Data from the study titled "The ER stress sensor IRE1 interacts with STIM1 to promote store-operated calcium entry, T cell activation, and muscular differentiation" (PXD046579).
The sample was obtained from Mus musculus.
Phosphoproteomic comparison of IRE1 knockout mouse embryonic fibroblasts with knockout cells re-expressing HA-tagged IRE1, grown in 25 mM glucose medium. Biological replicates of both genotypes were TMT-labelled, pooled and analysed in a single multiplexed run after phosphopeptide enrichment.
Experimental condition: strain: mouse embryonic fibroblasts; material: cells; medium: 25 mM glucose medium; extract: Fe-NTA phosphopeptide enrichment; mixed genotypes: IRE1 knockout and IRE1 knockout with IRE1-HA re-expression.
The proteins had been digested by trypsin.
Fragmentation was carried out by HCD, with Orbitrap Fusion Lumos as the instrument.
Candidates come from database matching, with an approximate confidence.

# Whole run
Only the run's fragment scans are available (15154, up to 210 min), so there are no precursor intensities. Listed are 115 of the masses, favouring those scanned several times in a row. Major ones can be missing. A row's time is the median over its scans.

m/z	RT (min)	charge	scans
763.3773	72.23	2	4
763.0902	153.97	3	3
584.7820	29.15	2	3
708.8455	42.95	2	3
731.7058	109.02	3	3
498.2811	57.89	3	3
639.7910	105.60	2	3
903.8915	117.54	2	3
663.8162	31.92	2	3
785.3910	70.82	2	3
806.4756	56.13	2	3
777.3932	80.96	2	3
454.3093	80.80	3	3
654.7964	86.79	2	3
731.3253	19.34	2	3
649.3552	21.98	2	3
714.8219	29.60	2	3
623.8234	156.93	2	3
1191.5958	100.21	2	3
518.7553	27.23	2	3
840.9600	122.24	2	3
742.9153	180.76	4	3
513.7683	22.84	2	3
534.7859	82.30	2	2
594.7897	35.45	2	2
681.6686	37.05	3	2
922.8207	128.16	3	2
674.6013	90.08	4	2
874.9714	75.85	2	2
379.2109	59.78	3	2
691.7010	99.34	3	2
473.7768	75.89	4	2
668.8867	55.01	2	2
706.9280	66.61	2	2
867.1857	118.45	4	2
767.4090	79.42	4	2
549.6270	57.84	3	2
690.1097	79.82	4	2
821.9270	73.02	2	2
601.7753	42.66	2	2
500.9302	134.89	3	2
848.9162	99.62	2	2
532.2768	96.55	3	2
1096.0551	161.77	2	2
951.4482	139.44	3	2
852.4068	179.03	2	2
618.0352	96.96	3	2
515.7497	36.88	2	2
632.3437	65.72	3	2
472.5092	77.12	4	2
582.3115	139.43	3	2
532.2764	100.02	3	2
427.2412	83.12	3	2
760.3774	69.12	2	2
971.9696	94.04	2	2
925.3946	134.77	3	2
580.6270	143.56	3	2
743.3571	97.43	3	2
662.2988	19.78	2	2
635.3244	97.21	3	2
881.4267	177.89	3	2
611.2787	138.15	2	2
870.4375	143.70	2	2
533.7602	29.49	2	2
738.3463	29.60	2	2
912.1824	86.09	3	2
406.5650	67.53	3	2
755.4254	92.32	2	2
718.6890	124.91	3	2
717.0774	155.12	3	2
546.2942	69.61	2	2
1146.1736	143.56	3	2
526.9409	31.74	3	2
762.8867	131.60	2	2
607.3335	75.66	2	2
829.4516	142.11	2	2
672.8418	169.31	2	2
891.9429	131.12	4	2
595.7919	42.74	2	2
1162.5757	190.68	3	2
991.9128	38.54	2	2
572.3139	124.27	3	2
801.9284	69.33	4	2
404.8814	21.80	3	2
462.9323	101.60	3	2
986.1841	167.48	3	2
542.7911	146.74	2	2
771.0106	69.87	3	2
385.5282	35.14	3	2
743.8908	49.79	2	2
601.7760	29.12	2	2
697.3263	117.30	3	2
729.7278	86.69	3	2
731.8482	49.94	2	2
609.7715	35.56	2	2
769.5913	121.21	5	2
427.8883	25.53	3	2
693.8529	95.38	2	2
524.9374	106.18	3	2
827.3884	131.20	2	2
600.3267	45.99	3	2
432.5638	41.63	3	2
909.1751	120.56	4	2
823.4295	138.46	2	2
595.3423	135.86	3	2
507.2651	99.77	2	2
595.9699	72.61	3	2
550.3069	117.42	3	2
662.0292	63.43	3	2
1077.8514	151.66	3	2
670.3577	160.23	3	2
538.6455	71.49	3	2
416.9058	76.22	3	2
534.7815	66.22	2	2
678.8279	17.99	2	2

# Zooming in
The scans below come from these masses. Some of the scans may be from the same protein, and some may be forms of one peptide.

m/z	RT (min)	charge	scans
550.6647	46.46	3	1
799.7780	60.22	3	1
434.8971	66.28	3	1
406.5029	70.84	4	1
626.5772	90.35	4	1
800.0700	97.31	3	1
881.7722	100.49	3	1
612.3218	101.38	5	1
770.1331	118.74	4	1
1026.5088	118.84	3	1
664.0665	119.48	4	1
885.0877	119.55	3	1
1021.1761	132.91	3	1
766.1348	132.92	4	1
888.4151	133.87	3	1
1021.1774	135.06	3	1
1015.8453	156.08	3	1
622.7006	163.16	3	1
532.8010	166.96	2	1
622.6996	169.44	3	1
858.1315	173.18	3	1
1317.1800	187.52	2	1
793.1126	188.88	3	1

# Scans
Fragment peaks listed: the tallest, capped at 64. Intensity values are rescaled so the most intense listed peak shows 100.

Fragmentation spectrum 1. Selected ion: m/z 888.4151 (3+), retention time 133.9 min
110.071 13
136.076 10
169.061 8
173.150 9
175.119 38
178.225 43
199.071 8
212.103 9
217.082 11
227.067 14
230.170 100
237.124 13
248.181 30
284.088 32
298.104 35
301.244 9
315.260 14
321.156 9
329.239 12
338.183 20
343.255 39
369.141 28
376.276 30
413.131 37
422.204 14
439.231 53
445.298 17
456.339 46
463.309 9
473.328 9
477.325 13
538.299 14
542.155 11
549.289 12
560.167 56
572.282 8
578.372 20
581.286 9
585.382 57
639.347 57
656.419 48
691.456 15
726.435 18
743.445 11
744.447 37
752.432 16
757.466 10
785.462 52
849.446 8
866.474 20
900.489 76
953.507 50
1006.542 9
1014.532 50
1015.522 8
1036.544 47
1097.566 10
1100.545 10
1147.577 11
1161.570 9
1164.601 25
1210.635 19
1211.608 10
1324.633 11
Possible peptides:
- [TMT6plex]-LIEAEDNM[Oxidation]NC[Carbamidomethyl]QM[Oxidation]SNITVTYR	0.99
Source protein: Small nuclear ribonucleoprotein Sm D3 (Snrpd3, P62320)
Peak labels:
136.076  imm Y
175.119  y1
230.170  tag ion
315.260  a1
321.156  y2-NH3
338.183  y2
343.255  b1
422.204  y3-NH3
439.231  y3
456.339  b2
538.299  y4
585.382  b3
639.347  y5
656.419  b4
752.432  y6
757.466  a5
785.462  b5
849.446  y7-NH3
866.474  y7
900.489  b6
953.507  y8
1014.532  b7
1036.544  y9-CH4SO
1097.566  b8-CH4SO
1100.545  y9
1161.570  b8
1164.601  y10-CH4SO
1211.608  b9-CH4SO
1324.633  y11-CH4SO

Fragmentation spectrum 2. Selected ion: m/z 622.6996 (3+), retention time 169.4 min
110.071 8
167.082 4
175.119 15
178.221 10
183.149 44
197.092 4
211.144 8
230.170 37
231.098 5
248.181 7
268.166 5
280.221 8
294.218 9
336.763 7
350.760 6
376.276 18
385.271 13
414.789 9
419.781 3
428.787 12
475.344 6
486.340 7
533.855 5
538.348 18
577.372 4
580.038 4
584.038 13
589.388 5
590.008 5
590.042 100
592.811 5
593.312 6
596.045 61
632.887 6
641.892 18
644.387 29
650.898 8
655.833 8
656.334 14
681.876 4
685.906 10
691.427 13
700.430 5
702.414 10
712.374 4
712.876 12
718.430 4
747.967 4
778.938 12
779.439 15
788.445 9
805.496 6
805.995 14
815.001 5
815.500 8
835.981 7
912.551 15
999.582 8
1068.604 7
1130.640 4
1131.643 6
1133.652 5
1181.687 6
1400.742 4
Possible peptides:
- [TMT6plex]-K[TMT6plex]LS[Phospho]SPLSEVIVR	0.98
Source protein: DNA topoisomerase 2-binding protein 1 (Topbp1, Q6ZQF0)
Peak labels:
175.119  y1
230.170  tag ion
294.218  b1^2+
350.760  b2^2+
385.271  b3-H3PO4^2+
428.787  b4-H3PO4^2+
486.340  y4
533.855  b6-H3PO4^2+
577.372  b7-H3PO4^2+
590.042  precursor-H3PO4^3+
641.892  b8-H3PO4^2+
681.876  b8-H2O^2+
691.427  b9-H3PO4^2+
702.414  y6
747.967  b10-H3PO4^2+
788.445  b10-NH3^2+
815.500  y7
912.551  y8
999.582  y9
1068.604  y10-H3PO4
1181.687  y11-H3PO4

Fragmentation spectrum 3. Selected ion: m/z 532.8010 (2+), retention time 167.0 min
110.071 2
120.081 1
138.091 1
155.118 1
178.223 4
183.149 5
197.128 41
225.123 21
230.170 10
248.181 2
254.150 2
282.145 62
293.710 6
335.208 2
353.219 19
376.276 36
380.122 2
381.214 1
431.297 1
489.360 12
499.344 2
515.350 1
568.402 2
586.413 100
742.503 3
Possible peptides:
- [Acetyl]-S[Phospho]IGVPIK[TMT6plex]	0.99
Source protein: Small nuclear ribonucleoprotein Sm D3 (Snrpd3, P62320)
Peak labels:
197.128  VP internal
225.123  b2-H3PO4
230.170  tag ion
254.150  GVP internal
282.145  b3-H3PO4
376.276  y1
380.122  b3
381.214  b4-H3PO4
489.360  y2
568.402  y3-H2O
586.413  y3
742.503  y5

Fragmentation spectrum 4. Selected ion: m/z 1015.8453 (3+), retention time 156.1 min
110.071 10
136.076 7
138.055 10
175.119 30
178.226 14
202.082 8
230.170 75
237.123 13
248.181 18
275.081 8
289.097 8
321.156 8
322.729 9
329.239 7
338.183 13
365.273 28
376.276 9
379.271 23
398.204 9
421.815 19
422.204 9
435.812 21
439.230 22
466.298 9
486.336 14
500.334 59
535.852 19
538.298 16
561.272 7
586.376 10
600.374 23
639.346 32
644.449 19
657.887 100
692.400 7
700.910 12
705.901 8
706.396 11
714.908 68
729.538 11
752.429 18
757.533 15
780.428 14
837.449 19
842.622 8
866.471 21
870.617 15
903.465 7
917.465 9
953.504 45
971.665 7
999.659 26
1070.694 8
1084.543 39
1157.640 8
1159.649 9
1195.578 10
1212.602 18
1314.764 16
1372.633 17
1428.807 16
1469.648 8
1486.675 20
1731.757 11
Relative to scan 1, this peptide measures about 382.29 Da heavier. Recurring here: that scan's y1, y2, y3, y4, y5, y6, y7 and y8.
Possible peptides:
- [TMT6plex]-GK[TMT6plex]LIEAEDNMNC[Carbamidomethyl]QMSNITVTYR	0.99
Source protein: Small nuclear ribonucleoprotein Sm D3 (Snrpd3, P62320)
Peak labels:
136.076  imm Y
175.119  y1
202.082  SN internal
230.170  tag ion
275.081  NC[Carbamidomethyl] internal
289.097  C[Carbamidomethyl]Q internal
321.156  y2-NH3
322.729  b2^2+
338.183  y2
379.271  b3^2+
422.204  y3-NH3
435.812  b4^2+
439.230  y3
500.334  b5^2+
535.852  b6^2+
538.298  y4
600.374  b7^2+
639.346  y5
644.449  b2
657.887  b8^2+
705.901  b9-H2O^2+
706.396  b9-NH3^2+
714.908  b9^2+
729.538  a3
752.429  y6
757.533  b3
780.428  b10^2+
837.449  b11^2+
842.622  a4
866.471  y7
870.617  b4
917.465  b12^2+
953.504  y8
971.665  a5
999.659  b5
1070.694  b6
1084.543  y9
1195.578  y10-NH3
1212.602  y10
1314.764  b8
1372.633  y11
1428.807  b9
1469.648  y12-NH3
1486.675  y12
1731.757  y14

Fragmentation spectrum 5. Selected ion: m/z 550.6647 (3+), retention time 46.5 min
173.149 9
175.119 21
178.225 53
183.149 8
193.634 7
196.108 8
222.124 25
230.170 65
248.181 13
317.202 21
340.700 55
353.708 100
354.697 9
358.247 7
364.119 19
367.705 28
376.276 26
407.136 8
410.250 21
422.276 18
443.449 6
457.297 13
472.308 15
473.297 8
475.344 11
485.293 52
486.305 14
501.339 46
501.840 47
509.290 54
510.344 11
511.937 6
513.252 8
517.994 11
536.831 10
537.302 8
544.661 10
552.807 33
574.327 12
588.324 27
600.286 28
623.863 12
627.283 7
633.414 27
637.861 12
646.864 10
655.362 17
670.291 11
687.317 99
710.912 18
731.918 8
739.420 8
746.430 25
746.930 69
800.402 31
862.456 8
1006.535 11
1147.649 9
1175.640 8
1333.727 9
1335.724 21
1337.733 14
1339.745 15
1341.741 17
Possible peptides:
- [TMT6plex]-GK[TMT6plex]GGSGDSAVK[TMT6plex]	0.99
Source protein: Eukaryotic translation initiation factor 3 subunit H (Eif3h, Q91WK2)
Peak labels:
230.170  tag ion
376.276  y1
475.344  y2
509.290  b7^2+
544.661  precursor-H2O^3+
552.807  b8^2+
588.324  b9^2+
633.414  y4
637.861  b10^2+
1006.535  y9
1147.649  a9
1175.640  b9

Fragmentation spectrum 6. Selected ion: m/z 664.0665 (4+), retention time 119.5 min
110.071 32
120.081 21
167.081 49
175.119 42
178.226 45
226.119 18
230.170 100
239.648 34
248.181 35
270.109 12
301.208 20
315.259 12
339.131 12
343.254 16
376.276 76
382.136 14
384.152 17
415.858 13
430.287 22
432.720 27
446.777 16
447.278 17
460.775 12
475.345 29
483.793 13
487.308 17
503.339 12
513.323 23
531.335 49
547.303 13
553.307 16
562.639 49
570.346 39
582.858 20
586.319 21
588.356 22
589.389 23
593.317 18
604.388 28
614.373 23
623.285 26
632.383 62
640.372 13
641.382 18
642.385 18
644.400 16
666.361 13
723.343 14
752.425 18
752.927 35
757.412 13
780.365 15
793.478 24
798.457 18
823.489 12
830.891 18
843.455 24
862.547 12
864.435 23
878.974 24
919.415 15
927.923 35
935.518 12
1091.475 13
Possible peptides:
- [TMT6plex]-LSTTPS[Phospho]PTNSLHEDGVDDFRR	0.95
Source protein: TOX high mobility group box family member 4 (Tox4, Q8BU11)
Peak labels:
110.071  imm H
120.081  imm F
175.119  y1
230.170  tag ion
239.648  y3^2+
315.259  a1
343.254  b1
382.136  HED internal
415.858  y10^3+
430.287  b2
432.720  y7^2+
503.339  a3
513.323  b3-H2O
531.335  b3
593.317  y4
604.388  a4
614.373  b4-H2O
623.285  y10^2+
632.383  b4
723.343  y12^2+
780.365  y13^2+
798.457  b6-H3PO4
830.891  y14^2+
864.435  y7
1091.475  y9-NH3

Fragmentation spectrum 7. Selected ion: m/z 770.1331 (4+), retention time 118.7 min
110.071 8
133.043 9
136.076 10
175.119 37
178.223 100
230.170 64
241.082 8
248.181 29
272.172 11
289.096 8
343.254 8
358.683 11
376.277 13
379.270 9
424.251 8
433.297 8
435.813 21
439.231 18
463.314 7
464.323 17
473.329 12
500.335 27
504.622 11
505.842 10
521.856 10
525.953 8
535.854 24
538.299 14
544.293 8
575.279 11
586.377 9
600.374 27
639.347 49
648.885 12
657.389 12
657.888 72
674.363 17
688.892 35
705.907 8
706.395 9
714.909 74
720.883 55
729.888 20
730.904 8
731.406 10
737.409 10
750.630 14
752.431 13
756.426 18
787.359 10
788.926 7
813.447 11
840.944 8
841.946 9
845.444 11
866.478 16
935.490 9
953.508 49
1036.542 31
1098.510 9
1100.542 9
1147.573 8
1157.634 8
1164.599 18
Compared with scan 4, this peptide measures about 31.99 Da heavier. Recurring here: that scan's b9^2+, y1, y3, y4, y5, y6, y7 and y8.
Possible peptides:
- [TMT6plex]-GK[TMT6plex]LIEAEDNM[Oxidation]NC[Carbamidomethyl]QM[Oxidation]SNITVTYR	0.99
Source protein: Small nuclear ribonucleoprotein Sm D3 (Snrpd3, P62320)
Peak labels:
133.043  imm C(cam)
136.076  imm Y
175.119  y1
230.170  tag ion
289.096  C[Carbamidomethyl]Q internal
379.270  b3^2+
435.813  b4^2+
439.231  y3
500.335  b5^2+
535.854  b6^2+
538.299  y4
600.374  b7^2+
639.347  y5
648.885  b8-H2O^2+
657.888  b8^2+
705.907  b9-H2O^2+
706.395  b9-NH3^2+
714.909  b9^2+
752.431  y6
845.444  b11^2+
866.478  y7
935.490  y8-H2O
953.508  y8
1036.542  y9-CH4SO
1100.542  y9
1164.599  y10-CH4SO

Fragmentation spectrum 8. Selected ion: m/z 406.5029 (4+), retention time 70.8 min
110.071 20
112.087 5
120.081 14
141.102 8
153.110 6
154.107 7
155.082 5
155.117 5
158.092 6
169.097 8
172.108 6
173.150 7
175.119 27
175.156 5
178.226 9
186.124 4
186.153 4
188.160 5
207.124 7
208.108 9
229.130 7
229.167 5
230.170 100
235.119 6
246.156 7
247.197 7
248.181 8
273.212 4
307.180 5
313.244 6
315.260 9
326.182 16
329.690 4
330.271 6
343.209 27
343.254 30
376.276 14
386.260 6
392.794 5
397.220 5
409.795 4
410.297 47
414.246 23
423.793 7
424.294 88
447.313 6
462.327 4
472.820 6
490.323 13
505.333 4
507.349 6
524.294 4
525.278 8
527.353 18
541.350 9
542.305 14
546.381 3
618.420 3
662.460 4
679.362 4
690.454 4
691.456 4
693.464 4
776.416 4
Possible peptides:
- [TMT6plex]-LFK[TMT6plex]PHQAPAR	0.99
Source protein: Eukaryotic translation initiation factor 3 subunit H (Eif3h, Q91WK2)
Peak labels:
110.071  imm H
112.087  imm R-NH3
120.081  imm F
141.102  AP-CO internal
158.092  y1-NH3
169.097  AP internal
172.108  y3^2+
175.119  y1
207.124  PH-CO internal
229.130  y2-NH3
230.170  tag ion
235.119  PH internal
246.156  y2
315.260  a1
326.182  y3-NH3
343.209  y3
343.254  b1
397.220  y4-NH3
414.246  y4
424.294  b3^2+
462.327  a2
472.820  b4^2+
490.323  b2
505.333  FK[TMT6plex] internal
525.278  y5-NH3
541.350  b5^2+
542.305  y5
679.362  y6
776.416  y7

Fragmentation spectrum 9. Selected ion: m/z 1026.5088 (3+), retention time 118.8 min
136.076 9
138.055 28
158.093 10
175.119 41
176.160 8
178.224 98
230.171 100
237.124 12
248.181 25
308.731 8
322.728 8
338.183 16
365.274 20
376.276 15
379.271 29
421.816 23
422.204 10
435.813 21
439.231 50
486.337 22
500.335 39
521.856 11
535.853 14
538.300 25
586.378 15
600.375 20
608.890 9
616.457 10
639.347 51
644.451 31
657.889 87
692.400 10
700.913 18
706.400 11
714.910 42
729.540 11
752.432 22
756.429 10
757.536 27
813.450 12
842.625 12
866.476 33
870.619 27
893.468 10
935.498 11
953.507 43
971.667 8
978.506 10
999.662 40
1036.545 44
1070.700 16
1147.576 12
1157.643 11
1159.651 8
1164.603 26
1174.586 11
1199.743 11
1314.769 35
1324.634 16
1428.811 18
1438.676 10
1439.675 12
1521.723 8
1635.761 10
The same neutral mass as scan 7, at another charge and at about the same time. Recurring here: scan 7's b9^2+, y1, y3, y4, y5, y6, y7 and y8.
Possible peptides:
- [TMT6plex]-GK[TMT6plex]LIEAEDNM[Oxidation]NC[Carbamidomethyl]QM[Oxidation]SNITVTYR	0.99
Source protein: Small nuclear ribonucleoprotein Sm D3 (Snrpd3, P62320)
Peak labels:
136.076  imm Y
158.093  y1-NH3
175.119  y1
230.171  tag ion
322.728  b2^2+
338.183  y2
379.271  b3^2+
422.204  y3-NH3
435.813  b4^2+
439.231  y3
500.335  b5^2+
535.853  b6^2+
538.300  y4
600.375  b7^2+
616.457  a2
639.347  y5
644.451  b2
657.889  b8^2+
706.400  b9-NH3^2+
714.910  b9^2+
729.540  a3
752.432  y6
757.536  b3
842.625  a4
866.476  y7
870.619  b4
935.498  y8-H2O
953.507  y8
971.667  a5
999.662  b5
1036.545  y9-CH4SO
1070.700  b6
1164.603  y10-CH4SO
1199.743  b7
1314.769  b8
1324.634  y11-CH4SO
1428.811  b9
1438.676  y12-CH4SO
1439.675  y12-CH4SO M+1

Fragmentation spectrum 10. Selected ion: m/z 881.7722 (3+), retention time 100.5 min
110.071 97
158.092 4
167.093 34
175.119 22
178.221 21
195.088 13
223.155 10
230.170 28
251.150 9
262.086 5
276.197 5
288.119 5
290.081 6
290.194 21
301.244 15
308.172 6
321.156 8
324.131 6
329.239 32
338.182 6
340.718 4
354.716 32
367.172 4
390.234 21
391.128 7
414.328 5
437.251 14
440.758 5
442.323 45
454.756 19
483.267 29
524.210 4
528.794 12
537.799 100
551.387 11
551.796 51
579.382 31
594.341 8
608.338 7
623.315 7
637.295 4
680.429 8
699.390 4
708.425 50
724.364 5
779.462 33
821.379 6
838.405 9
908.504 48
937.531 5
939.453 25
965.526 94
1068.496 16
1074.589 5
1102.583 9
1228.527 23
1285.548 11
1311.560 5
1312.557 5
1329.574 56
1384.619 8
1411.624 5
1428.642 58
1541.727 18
Possible peptides:
- [TMT6plex]-VLHEAEGHIVTC[Carbamidomethyl]ETNTGEVYR	0.99
Source protein: Small nuclear ribonucleoprotein Sm D3 (Snrpd3, P62320)
Peak labels:
110.071  imm H
158.092  y1-NH3
167.093  GH-CO internal
175.119  y1
195.088  GH internal
223.155  LH-CO internal
230.170  tag ion
251.150  LH internal
262.086  TC[Carbamidomethyl] internal
288.119  TGE internal
290.081  C[Carbamidomethyl]E internal
290.194  b3^2+
301.244  a1
308.172  GHI internal
321.156  y2-NH3
324.131  EGH internal
329.239  b1
338.182  y2
354.716  b4^2+
390.234  b5^2+
391.128  TC[Carbamidomethyl]E internal
414.328  a2
437.251  y3
442.323  b2
454.756  b6^2+
483.267  b7^2+
551.387  a3
551.796  b8^2+
579.382  b3
608.338  b9^2+
623.315  y5
680.429  a4
699.390  b11-H2O^2+
708.425  b4
724.364  y6
779.462  b5
821.379  y7-NH3
838.405  y7
908.504  b6
937.531  a7
939.453  y8
965.526  b7
1068.496  y9
1074.589  a8
1102.583  b8
1228.527  y10
1311.560  y11-H2O
1312.557  y11-NH3
1329.574  y11
1411.624  y12-NH3
1428.642  y12
1541.727  y13

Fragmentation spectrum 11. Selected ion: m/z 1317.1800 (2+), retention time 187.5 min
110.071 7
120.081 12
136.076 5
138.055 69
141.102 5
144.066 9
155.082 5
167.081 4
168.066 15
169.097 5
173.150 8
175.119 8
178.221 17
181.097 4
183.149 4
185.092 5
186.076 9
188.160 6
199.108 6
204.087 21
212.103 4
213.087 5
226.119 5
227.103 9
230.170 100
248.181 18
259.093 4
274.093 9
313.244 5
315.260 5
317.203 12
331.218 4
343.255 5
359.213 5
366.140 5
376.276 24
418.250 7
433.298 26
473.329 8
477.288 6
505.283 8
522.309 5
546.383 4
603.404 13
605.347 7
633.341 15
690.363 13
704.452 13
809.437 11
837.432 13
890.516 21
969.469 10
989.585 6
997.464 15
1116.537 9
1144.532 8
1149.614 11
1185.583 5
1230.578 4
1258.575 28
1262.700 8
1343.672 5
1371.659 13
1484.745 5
Possible peptides:
- [TMT6plex]-STSQGFC[Carbamidomethyl]FNILC[Carbamidomethyl]VGETGIGK[TMT6plex]	0.99
Source protein: Septin-11 (Septin11, Q8C1B7)
Peak labels:
120.081  imm F
230.170  tag ion
317.203  b1
376.276  y1
418.250  b2
433.298  y2
477.288  a3
505.283  b3
546.383  y3
603.404  y4
605.347  a4
633.341  b4
690.363  b5
704.452  y5
809.437  a6
837.432  b6
890.516  y7
969.469  a7
989.585  y8
997.464  b7
1116.537  a8
1144.532  b8
1149.614  y9
1230.578  a9
1258.575  b9
1262.700  y10
1343.672  a10
1371.659  b10
1484.745  b11

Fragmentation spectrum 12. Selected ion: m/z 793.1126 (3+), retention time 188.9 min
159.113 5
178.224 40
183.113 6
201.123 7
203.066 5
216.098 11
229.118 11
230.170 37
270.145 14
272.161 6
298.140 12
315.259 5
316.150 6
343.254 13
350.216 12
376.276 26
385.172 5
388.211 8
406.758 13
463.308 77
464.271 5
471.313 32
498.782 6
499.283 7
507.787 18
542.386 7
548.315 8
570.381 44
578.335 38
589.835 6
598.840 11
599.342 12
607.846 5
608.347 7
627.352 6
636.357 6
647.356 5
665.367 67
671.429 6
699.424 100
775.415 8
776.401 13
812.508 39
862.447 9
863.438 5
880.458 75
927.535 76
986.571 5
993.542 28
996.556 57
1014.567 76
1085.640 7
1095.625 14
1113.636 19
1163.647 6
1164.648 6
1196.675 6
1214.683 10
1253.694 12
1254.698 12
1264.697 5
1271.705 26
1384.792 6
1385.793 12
Possible peptides:
- [TMT6plex]-LQVELDSVTGLLSQSDSK[TMT6plex]	0.99
Source protein: Myosin-9 (Myh9, Q8VDD5)
Peak labels:
183.113  VT-H2O internal
201.123  VT internal
203.066  DS internal
216.098  SQ internal
229.118  VE internal
230.170  tag ion
272.161  TGL internal
298.140  LDS-H2O internal
315.259  a1
316.150  LDS internal
343.254  b1
376.276  y1
388.211  y5-H2O^2+
463.308  y2
471.313  b2
542.386  a3
570.381  b3
578.335  y3
647.356  y4-H2O
665.367  y4
671.429  a4
699.424  b4
775.415  y5-H2O
776.401  y5-NH3
812.508  b5
862.447  y6-H2O
863.438  y6-NH3
880.458  y6
927.535  b6
986.571  a7
993.542  y7
996.556  b7-H2O
1014.567  b7
1085.640  a8
1095.625  b8-H2O
1113.636  b8
1163.647  y9
1164.648  y9 M+1
1196.675  b9-H2O
1214.683  b9
1253.694  b10-H2O
1254.698  b10-H2O M+1
1264.697  y10
1271.705  b10
1384.792  b11

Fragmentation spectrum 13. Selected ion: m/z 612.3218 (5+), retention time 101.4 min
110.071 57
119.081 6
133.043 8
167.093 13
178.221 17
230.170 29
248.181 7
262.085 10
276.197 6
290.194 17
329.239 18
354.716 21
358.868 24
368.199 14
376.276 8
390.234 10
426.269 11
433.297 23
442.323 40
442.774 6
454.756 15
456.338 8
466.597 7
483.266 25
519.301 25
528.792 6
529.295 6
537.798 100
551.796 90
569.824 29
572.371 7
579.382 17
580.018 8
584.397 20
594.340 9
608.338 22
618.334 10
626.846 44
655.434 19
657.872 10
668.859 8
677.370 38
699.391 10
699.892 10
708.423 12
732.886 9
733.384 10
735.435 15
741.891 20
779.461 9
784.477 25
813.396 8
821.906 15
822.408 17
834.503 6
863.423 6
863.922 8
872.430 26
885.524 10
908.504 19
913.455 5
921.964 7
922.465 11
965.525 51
Against scan 10, this peptide measures about 414.28 Da heavier. Recurring here: scan 10's b5, b5^2+, b6, b6^2+, b7, b7^2+, b8^2+ and b9^2+.
Possible peptides:
- [TMT6plex]-VLHEAEGHIVTC[Carbamidomethyl]ETNTGEVYRGK[TMT6plex]	0.99
Source protein: Small nuclear ribonucleoprotein Sm D3 (Snrpd3, P62320)
Peak labels:
110.071  imm H
133.043  imm C(cam)
230.170  tag ion
262.085  TC[Carbamidomethyl] internal
290.194  b3^2+
329.239  b1
354.716  b4^2+
368.199  b8^3+
376.276  y1
390.234  b5^2+
426.269  y5^2+
433.297  y2
442.323  b2
454.756  b6^2+
483.266  b7^2+
519.301  y7^2+
551.796  b8^2+
569.824  y8^2+
572.371  y3-NH3
579.382  b3
608.338  b9^2+
618.334  y9-NH3^2+
626.846  y9^2+
657.872  b10^2+
668.859  y10-NH3^2+
677.370  y10^2+
699.391  b11-H2O^2+
699.892  b11-H2O^2+ M+1
708.423  b4
732.886  y11-H2O^2+
733.384  y11-NH3^2+
735.435  y4-NH3
741.891  y11^2+
779.461  b5
813.396  y12-NH3^2+
821.906  y12^2+
822.408  y12^2+ M+1
834.503  y5-NH3
863.423  y13-H2O^2+
863.922  y13-NH3^2+
872.430  y13^2+
908.504  b6
913.455  y14-NH3^2+
921.964  y14^2+
922.465  y14^2+ M+1
965.525  b7

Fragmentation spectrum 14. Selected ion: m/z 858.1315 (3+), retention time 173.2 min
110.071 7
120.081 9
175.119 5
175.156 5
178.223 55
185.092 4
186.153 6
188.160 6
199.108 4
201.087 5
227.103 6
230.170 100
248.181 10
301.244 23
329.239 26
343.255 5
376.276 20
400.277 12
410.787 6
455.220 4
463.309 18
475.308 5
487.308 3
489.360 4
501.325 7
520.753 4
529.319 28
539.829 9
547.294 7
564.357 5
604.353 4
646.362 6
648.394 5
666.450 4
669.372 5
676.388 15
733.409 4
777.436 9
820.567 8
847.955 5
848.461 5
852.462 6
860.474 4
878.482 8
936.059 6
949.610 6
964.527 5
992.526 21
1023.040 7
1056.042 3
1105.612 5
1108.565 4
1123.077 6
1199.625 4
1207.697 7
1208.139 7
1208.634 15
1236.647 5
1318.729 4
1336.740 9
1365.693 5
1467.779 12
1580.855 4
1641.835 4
Possible peptides:
- [TMT6plex]-VAEFTTNLMEEEEK[TMT6plex]SK[TMT6plex]	0.99
Source protein: Myosin-9 (Myh9, Q8VDD5)
Peak labels:
120.081  imm F
201.087  AE internal
230.170  tag ion
301.244  a1
329.239  b1
376.276  y1
400.277  b2
410.787  y3^2+
463.309  y2
475.308  y4^2+
487.308  EK[TMT6plex] internal
501.325  a3
529.319  b3
539.829  y5^2+
604.353  y6^2+
648.394  a4
676.388  b4
777.436  b5
820.567  y3
847.955  y10^2+
848.461  y10^2+ M+1
852.462  precursor-NH3^3+
860.474  b6-H2O
878.482  b6
949.610  y4
964.527  a7
992.526  b7
1105.612  b8
1207.697  y6
1236.647  b9
1318.729  y7-H2O
1336.740  y7
1365.693  b10
1467.779  y8
1580.855  y9

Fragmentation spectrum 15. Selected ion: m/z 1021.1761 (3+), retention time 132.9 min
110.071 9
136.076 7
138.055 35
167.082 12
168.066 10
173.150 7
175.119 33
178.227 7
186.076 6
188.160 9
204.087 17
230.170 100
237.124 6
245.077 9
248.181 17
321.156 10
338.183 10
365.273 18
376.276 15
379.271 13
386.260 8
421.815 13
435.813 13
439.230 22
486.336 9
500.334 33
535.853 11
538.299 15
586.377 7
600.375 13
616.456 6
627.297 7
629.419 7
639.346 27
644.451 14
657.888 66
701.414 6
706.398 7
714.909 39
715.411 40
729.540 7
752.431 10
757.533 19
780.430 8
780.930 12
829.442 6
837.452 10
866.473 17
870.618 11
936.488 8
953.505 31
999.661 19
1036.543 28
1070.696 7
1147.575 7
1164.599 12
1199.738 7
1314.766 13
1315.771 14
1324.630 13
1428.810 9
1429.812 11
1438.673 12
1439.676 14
Relative to scan 7, this peptide measures about 16.00 Da lighter. Recurring here: that scan's b9^2+, y1, y3, y4, y5, y6, y7 and y8. Moved by the same mass, divided by the ion's charge: that scan's b11^2+ to 837.452.
Possible peptides:
- [TMT6plex]-GK[TMT6plex]LIEAEDNMNC[Carbamidomethyl]QM[Oxidation]SNITVTYR	0.98
Source protein: Small nuclear ribonucleoprotein Sm D3 (Snrpd3, P62320)
Peak labels:
136.076  imm Y
175.119  y1
230.170  tag ion
245.077  ED internal
321.156  y2-NH3
338.183  y2
379.271  b3^2+
435.813  b4^2+
439.230  y3
500.334  b5^2+
535.853  b6^2+
538.299  y4
600.375  b7^2+
616.456  a2
639.346  y5
644.451  b2
657.888  b8^2+
706.398  b9-NH3^2+
714.909  b9^2+
715.411  b9^2+ M+1
729.540  a3
752.431  y6
757.533  b3
780.430  b10^2+
780.930  b10^2+ M+1
837.452  b11^2+
866.473  y7
870.618  b4
936.488  y8-NH3
953.505  y8
999.661  b5
1036.543  y9-CH4SO
1070.696  b6
1164.599  y10-CH4SO
1199.738  b7
1314.766  b8
1315.771  b8 M+1
1324.630  y11-CH4SO
1428.810  b9
1429.812  b9 M+1
1438.673  y12-CH4SO
1439.676  y12-CH4SO M+1

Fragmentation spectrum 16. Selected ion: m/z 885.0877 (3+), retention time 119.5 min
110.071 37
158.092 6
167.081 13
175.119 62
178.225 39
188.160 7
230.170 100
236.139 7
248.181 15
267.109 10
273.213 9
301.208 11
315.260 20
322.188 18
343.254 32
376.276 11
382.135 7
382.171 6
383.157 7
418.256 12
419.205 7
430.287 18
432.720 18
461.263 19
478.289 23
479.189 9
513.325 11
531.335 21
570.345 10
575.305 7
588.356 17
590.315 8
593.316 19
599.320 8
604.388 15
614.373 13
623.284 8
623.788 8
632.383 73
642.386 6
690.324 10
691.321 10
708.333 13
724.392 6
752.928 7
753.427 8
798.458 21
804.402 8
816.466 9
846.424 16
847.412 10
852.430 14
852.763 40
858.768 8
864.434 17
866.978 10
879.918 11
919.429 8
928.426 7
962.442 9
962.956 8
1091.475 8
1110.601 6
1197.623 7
The same neutral mass as scan 6, in a different charge state and at about the same time. A modification may sit on another residue here, which would move the fragments between the two sites. Recurring here: scan 6's b2, b3, b4, y1, y4, y7, y7^2+ and y10^2+.
Possible peptides:
- [TMT6plex]-LSTTPSPTNS[Phospho]LHEDGVDDFRR	0.50
- [TMT6plex]-LSTTPSPT[Phospho]NSLHEDGVDDFRR	0.30
- [TMT6plex]-LSTTPS[Phospho]PTNSLHEDGVDDFRR	0.20
The site of the modification is ambiguous.
Source protein: TOX high mobility group box family member 4 (Tox4, Q8BU11)
Peak labels (top candidate):
110.071  imm H
158.092  y1-NH3
175.119  y1
230.170  tag ion
267.109  HE internal
315.260  a1
343.254  b1
382.135  HED internal
419.205  DFR internal
430.287  b2
432.720  y7^2+
461.263  y3-NH3
478.289  y3
513.325  b3-H2O
531.335  b3
575.305  y4-H2O
593.316  y4
604.388  a4
614.373  b4-H2O
623.284  y10^2+
623.788  y10^2+ M+1
632.383  b4
691.321  y5-NH3
724.392  b12-H3PO4^2+
798.458  b6-H2O
816.466  b6
846.424  y7-H2O
847.412  y7-NH3
852.430  precursor-H3PO4^3+
852.763  precursor-H3PO4^3+ M+1
864.434  y7
962.442  y8-NH3
1091.475  y9-NH3
1110.601  b9-H2O
1197.623  b10-H3PO4

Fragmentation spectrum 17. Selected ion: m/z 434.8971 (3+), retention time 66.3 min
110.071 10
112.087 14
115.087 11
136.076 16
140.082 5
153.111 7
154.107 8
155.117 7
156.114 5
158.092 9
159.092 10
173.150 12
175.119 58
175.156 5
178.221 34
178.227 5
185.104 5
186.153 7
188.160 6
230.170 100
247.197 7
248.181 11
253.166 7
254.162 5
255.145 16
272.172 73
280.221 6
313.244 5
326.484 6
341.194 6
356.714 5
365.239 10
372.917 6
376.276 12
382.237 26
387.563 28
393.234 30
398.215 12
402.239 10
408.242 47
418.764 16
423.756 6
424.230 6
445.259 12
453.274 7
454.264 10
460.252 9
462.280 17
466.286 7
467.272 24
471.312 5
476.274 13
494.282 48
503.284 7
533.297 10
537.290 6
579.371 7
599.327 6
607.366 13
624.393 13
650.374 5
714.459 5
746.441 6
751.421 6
Possible peptides:
- [TMT6plex]-YTLRTS[Phospho]PR	0.98
Source protein: ZZ-type zinc finger-containing protein 3 (Zzz3, Q6KAQ7)
Peak labels:
112.087  imm R-NH3
136.076  imm Y
158.092  y1-NH3
175.119  y1
230.170  tag ion
254.162  y2-H2O
255.145  y2-NH3
272.172  y2
341.194  y3-H3PO4
365.239  a1
382.237  b4^2+
393.234  b1
402.239  precursor-H3PO4^3+
423.756  b5-H2O^2+
466.286  a2
467.272  b6-H3PO4^2+
476.274  b2-H2O
494.282  b2
579.371  a3
607.366  b3
746.441  b4-NH3

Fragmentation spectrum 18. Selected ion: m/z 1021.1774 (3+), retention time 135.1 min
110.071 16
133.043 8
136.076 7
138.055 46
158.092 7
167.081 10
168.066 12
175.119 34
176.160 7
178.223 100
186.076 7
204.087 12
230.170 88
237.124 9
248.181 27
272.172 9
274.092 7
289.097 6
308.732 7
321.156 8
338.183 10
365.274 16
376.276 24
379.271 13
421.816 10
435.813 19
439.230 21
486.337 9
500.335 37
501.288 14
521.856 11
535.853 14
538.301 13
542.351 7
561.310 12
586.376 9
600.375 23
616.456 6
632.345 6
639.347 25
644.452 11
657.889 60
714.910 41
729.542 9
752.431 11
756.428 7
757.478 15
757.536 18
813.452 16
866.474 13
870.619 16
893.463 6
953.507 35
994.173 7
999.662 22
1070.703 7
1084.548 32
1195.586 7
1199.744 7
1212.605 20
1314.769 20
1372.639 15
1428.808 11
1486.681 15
Same precursor as scan 15, but 2 min later. A modification may sit on another residue here, which would move the fragments between the two sites. The peaks in common include that scan's y1, y2, y3, y4, y5, y6, y7 and y8.
Possible peptides:
- [TMT6plex]-GK[TMT6plex]LIEAEDNM[Oxidation]NC[Carbamidomethyl]QMSNITVTYR	0.99
Source protein: Small nuclear ribonucleoprotein Sm D3 (Snrpd3, P62320)
Peak labels:
133.043  imm C(cam)
136.076  imm Y
158.092  y1-NH3
175.119  y1
230.170  tag ion
289.097  C[Carbamidomethyl]Q internal
321.156  y2-NH3
338.183  y2
379.271  b3^2+
435.813  b4^2+
439.230  y3
500.335  b5^2+
535.853  b6^2+
538.301  y4
600.375  b7^2+
616.456  a2
639.347  y5
644.452  b2
657.889  b8^2+
714.910  b9^2+
729.542  a3
752.431  y6
757.536  b3
866.474  y7
870.619  b4
953.507  y8
999.662  b5
1070.703  b6
1084.548  y9
1195.586  y10-NH3
1199.744  b7
1212.605  y10
1314.769  b8
1372.639  y11
1428.808  b9
1486.681  y12

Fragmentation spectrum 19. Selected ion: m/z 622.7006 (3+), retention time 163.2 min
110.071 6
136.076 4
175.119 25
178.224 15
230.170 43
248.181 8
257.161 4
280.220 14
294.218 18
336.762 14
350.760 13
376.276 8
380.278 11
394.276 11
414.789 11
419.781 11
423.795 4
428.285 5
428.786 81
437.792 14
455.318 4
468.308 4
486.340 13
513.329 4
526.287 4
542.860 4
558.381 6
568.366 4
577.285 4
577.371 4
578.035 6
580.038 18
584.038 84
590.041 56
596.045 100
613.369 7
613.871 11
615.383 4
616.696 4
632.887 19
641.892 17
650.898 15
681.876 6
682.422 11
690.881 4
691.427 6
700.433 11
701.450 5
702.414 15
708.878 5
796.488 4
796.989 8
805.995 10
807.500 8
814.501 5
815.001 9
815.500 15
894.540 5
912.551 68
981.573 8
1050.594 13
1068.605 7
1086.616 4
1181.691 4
Same precursor as scan 2, but 6 min earlier. A modification may sit on another residue here, which would move the fragments between the two sites. The peaks in common include scan 2's b1^2+, b2^2+, y1, y4, y6, y7 and y8.
Possible peptides:
- [TMT6plex]-K[TMT6plex]LSS[Phospho]PLSEVIVR	0.99
Source protein: DNA topoisomerase 2-binding protein 1 (Topbp1, Q6ZQF0)
Peak labels:
175.119  y1
230.170  tag ion
257.161  y2-NH3
294.218  b1^2+
350.760  b2^2+
394.276  b3^2+
428.786  b4-H3PO4^2+
486.340  y4
526.287  PLSEV internal
577.371  b7-H3PO4^2+
590.041  precursor-H3PO4^3+
615.383  y5
616.696  precursor-H2O^3+
641.892  b8-H3PO4^2+
681.876  b8-H2O^2+
690.881  b8^2+
691.427  b9-H3PO4^2+
702.414  y6
815.500  y7
894.540  y8-H2O
912.551  y8
981.573  y9-H3PO4
1068.605  y10-H3PO4
1181.691  y11-H3PO4

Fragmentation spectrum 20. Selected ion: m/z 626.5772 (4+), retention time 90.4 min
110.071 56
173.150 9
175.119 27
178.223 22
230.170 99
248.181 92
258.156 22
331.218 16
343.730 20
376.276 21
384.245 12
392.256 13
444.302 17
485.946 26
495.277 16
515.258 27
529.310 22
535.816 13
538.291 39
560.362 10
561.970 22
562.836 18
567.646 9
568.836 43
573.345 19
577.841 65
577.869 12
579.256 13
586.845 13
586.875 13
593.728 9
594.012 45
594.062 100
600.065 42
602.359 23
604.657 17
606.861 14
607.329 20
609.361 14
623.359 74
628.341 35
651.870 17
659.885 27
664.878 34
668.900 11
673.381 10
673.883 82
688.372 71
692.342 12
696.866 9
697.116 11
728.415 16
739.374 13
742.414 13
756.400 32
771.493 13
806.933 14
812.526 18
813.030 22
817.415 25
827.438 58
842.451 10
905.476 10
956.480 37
Possible peptides:
- [TMT6plex]-TLEDEAK[TMT6plex]THEAQIQEM[Oxidation]R	0.99
Source protein: Myosin-9 (Myh9, Q8VDD5)
Peak labels:
110.071  imm H
175.119  y1
230.170  tag ion
258.156  y2-CH4SO
331.218  b1
444.302  b2
495.277  b9^3+
515.258  y4-CH4SO
538.291  b10^3+
561.970  b11^3+
573.345  b3
579.256  y4
604.657  b12^3+
623.359  b7^2+
628.341  y5-CH4SO
664.878  b8-H2O^2+
673.883  b8^2+
688.372  b4
692.342  y5
742.414  b9^2+
756.400  y6-CH4SO
806.933  b10^2+
817.415  b5
827.438  y7-CH4SO
842.451  b11^2+
956.480  y8-CH4SO

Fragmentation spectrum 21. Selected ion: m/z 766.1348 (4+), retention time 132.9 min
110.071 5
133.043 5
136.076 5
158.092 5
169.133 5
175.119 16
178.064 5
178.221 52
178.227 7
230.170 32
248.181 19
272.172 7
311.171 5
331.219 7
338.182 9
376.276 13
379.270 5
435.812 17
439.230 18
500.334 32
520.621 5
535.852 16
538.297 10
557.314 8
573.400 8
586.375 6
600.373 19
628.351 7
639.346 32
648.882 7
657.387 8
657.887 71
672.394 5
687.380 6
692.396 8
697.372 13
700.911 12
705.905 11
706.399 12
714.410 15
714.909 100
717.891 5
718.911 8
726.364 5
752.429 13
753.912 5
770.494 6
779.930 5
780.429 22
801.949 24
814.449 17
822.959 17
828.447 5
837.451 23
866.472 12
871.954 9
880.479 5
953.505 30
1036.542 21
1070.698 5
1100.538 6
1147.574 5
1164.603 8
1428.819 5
Same neutral mass as scan 18, in a different charge state, but 2 min earlier. A modification may sit on another residue here, which would move the fragments between the two sites. Shared peaks include scan 18's y1, y2, y3, y4, y5, y6, y7 and y8.
Possible peptides:
- [TMT6plex]-GK[TMT6plex]LIEAEDNMNC[Carbamidomethyl]QM[Oxidation]SNITVTYR	0.99
Source protein: Small nuclear ribonucleoprotein Sm D3 (Snrpd3, P62320)
Peak labels:
133.043  imm C(cam)
136.076  imm Y
158.092  y1-NH3
175.119  y1
230.170  tag ion
311.171  y5-H2O^2+
338.182  y2
379.270  b3^2+
435.812  b4^2+
439.230  y3
500.334  b5^2+
535.852  b6^2+
538.297  y4
600.373  b7^2+
639.346  y5
648.882  b8-H2O^2+
657.887  b8^2+
705.905  b9-H2O^2+
706.399  b9-NH3^2+
714.909  b9^2+
752.429  y6
780.429  b10^2+
828.447  b11-H2O^2+
837.451  b11^2+
866.472  y7
953.505  y8
1036.542  y9-CH4SO
1070.698  b6
1100.538  y9
1164.603  y10-CH4SO
1428.819  b9

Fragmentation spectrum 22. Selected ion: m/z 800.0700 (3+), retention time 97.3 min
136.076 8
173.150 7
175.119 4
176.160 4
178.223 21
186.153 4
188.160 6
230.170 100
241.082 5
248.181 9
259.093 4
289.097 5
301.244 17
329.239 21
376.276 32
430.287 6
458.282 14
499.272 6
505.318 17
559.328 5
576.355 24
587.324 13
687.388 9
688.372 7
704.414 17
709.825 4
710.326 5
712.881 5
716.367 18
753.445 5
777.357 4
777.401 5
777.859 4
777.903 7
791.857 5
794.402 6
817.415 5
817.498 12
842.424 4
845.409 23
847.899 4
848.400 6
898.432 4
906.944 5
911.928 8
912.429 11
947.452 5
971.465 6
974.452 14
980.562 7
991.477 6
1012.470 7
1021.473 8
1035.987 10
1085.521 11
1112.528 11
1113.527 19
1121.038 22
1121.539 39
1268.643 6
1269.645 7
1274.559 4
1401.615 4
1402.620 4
Possible peptides:
- [TMT6plex]-VEEEEERC[Carbamidomethyl]QYLQAEK[TMT6plex]	0.99
Source protein: Myosin-9 (Myh9, Q8VDD5)
Peak labels:
136.076  imm Y
230.170  tag ion
241.082  EE-H2O internal
259.093  EE internal
289.097  C[Carbamidomethyl]Q internal
301.244  a1
329.239  b1
376.276  y1
430.287  a2
458.282  b2
505.318  y2
559.328  a3
576.355  y3
587.324  b3
687.388  y4-NH3
688.372  a4
704.414  y4
709.825  b9^2+
710.326  b9^2+ M+1
712.881  y9^2+
716.367  b4
777.401  y10^2+
777.903  y10^2+ M+1
794.402  precursor-NH3^3+
817.415  a5
817.498  y5
845.409  b5
847.899  b11^2+
848.400  b11^2+ M+1
911.928  b12^2+
912.429  b12^2+ M+1
947.452  b13^2+
974.452  b6
980.562  y6
1113.527  b7-NH3
1268.643  y8
1269.645  y8 M+1
1401.615  b9-NH3
1402.620  b9-NH3 M+1

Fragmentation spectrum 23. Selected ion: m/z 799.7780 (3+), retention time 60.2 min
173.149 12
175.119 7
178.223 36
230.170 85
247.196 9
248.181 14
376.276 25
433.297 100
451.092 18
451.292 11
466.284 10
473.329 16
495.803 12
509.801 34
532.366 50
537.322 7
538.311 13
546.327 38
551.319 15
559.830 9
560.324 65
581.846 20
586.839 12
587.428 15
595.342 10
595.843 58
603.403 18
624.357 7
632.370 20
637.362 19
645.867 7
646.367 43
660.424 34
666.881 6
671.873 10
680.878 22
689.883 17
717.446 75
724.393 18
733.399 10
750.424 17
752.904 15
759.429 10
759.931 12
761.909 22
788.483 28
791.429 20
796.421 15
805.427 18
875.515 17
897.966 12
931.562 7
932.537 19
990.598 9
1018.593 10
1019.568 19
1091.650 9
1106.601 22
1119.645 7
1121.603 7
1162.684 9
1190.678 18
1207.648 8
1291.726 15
Possible peptides:
- [TMT6plex]-K[TMT6plex]EGTGSTATSSGSAGGAVGK[TMT6plex]	0.99
Source protein: Eukaryotic translation initiation factor 3 subunit H (Eif3h, Q91WK2)
Peak labels:
230.170  tag ion
376.276  y1
433.297  y2
466.284  b5^2+
509.801  b6^2+
532.366  y3
551.319  b7-H2O^2+
560.324  b7^2+
586.839  b8-H2O^2+
587.428  b1
595.843  b8^2+
603.403  y4
637.362  b9-H2O^2+
646.367  b9^2+
660.424  y5
680.878  b10-H2O^2+
689.883  b10^2+
717.446  y6
724.393  b11-H2O^2+
733.399  b11^2+
752.904  b12-H2O^2+
761.909  b12^2+
788.483  y7
796.421  b13-H2O^2+
805.427  b13^2+
875.515  y8
897.966  b16^2+
931.562  b5
932.537  y9
990.598  a6
1018.593  b6
1019.568  y10
1091.650  a7
1106.601  y11
1119.645  b7
1162.684  a8
1190.678  b8
1207.648  y12
1291.726  b9

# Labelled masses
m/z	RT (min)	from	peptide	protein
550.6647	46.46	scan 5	[TMT6plex]-GK[TMT6plex]GGSGDSAVK[TMT6plex]	Eif3h
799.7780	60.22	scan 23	[TMT6plex]-K[TMT6plex]EGTGSTATSSGSAGGAVGK[TMT6plex]	Eif3h
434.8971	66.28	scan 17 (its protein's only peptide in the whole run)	[TMT6plex]-YTLRTS[Phospho]PR	Zzz3 (rests on one peptide)
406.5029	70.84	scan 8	[TMT6plex]-LFK[TMT6plex]PHQAPAR	Eif3h
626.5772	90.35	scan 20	[TMT6plex]-TLEDEAK[TMT6plex]THEAQIQEM[Oxidation]R	Myh9
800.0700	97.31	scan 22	[TMT6plex]-VEEEEERC[Carbamidomethyl]QYLQAEK[TMT6plex]	Myh9
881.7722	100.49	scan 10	[TMT6plex]-VLHEAEGHIVTC[Carbamidomethyl]ETNTGEVYR	Snrpd3
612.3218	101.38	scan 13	[TMT6plex]-VLHEAEGHIVTC[Carbamidomethyl]ETNTGEVYRGK[TMT6plex]	Snrpd3
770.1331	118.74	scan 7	[TMT6plex]-GK[TMT6plex]LIEAEDNM[Oxidation]NC[Carbamidomethyl]QM[Oxidation]SNITVTYR	Snrpd3
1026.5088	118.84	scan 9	[TMT6plex]-GK[TMT6plex]LIEAEDNM[Oxidation]NC[Carbamidomethyl]QM[Oxidation]SNITVTYR	Snrpd3
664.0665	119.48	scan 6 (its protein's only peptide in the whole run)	[TMT6plex]-LSTTPS[Phospho]PTNSLHEDGVDDFRR	Tox4 (rests on one peptide)
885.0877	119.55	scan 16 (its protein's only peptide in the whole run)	[TMT6plex]-LSTTPSPTNS[Phospho]LHEDGVDDFRR (site uncertain)	Tox4 (rests on one peptide)
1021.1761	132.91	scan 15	[TMT6plex]-GK[TMT6plex]LIEAEDNMNC[Carbamidomethyl]QM[Oxidation]SNITVTYR	Snrpd3
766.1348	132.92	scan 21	[TMT6plex]-GK[TMT6plex]LIEAEDNMNC[Carbamidomethyl]QM[Oxidation]SNITVTYR	Snrpd3
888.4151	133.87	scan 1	[TMT6plex]-LIEAEDNM[Oxidation]NC[Carbamidomethyl]QM[Oxidation]SNITVTYR	Snrpd3
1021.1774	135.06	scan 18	[TMT6plex]-GK[TMT6plex]LIEAEDNM[Oxidation]NC[Carbamidomethyl]QMSNITVTYR	Snrpd3
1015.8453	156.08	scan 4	[TMT6plex]-GK[TMT6plex]LIEAEDNMNC[Carbamidomethyl]QMSNITVTYR	Snrpd3
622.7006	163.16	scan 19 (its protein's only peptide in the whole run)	[TMT6plex]-K[TMT6plex]LSS[Phospho]PLSEVIVR	Topbp1 (rests on one peptide)
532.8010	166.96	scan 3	[Acetyl]-S[Phospho]IGVPIK[TMT6plex]	Snrpd3
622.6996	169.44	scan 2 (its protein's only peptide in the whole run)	[TMT6plex]-K[TMT6plex]LS[Phospho]SPLSEVIVR	Topbp1 (rests on one peptide)
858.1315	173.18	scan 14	[TMT6plex]-VAEFTTNLMEEEEK[TMT6plex]SK[TMT6plex]	Myh9
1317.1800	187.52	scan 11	[TMT6plex]-STSQGFC[Carbamidomethyl]FNILC[Carbamidomethyl]VGETGIGK[TMT6plex]	Septin11
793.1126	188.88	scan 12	[TMT6plex]-LQVELDSVTGLLSQSDSK[TMT6plex]	Myh9

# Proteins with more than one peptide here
- Scans 1, 3, 4, 7, 9, 10, 13, 15, 18 and 21: 5 peptides of Small nuclear ribonucleoprotein Sm D3 (Snrpd3, P62320). These scans cover residues 2-51 of its 126 residues.
- Scans 5, 8 and 23: 3 peptides of Eukaryotic translation initiation factor 3 subunit H (Eif3h, Q91WK2). These scans cover residues 5-24, 27-37 and 304-313 of its 352 residues.
- Scans 12, 14, 20 and 22: 4 peptides of Myosin-9 (Myh9, Q8VDD5). These scans cover residues 924-938, 1001-1016, 1175-1191 and 1278-1295 of its 1960 residues.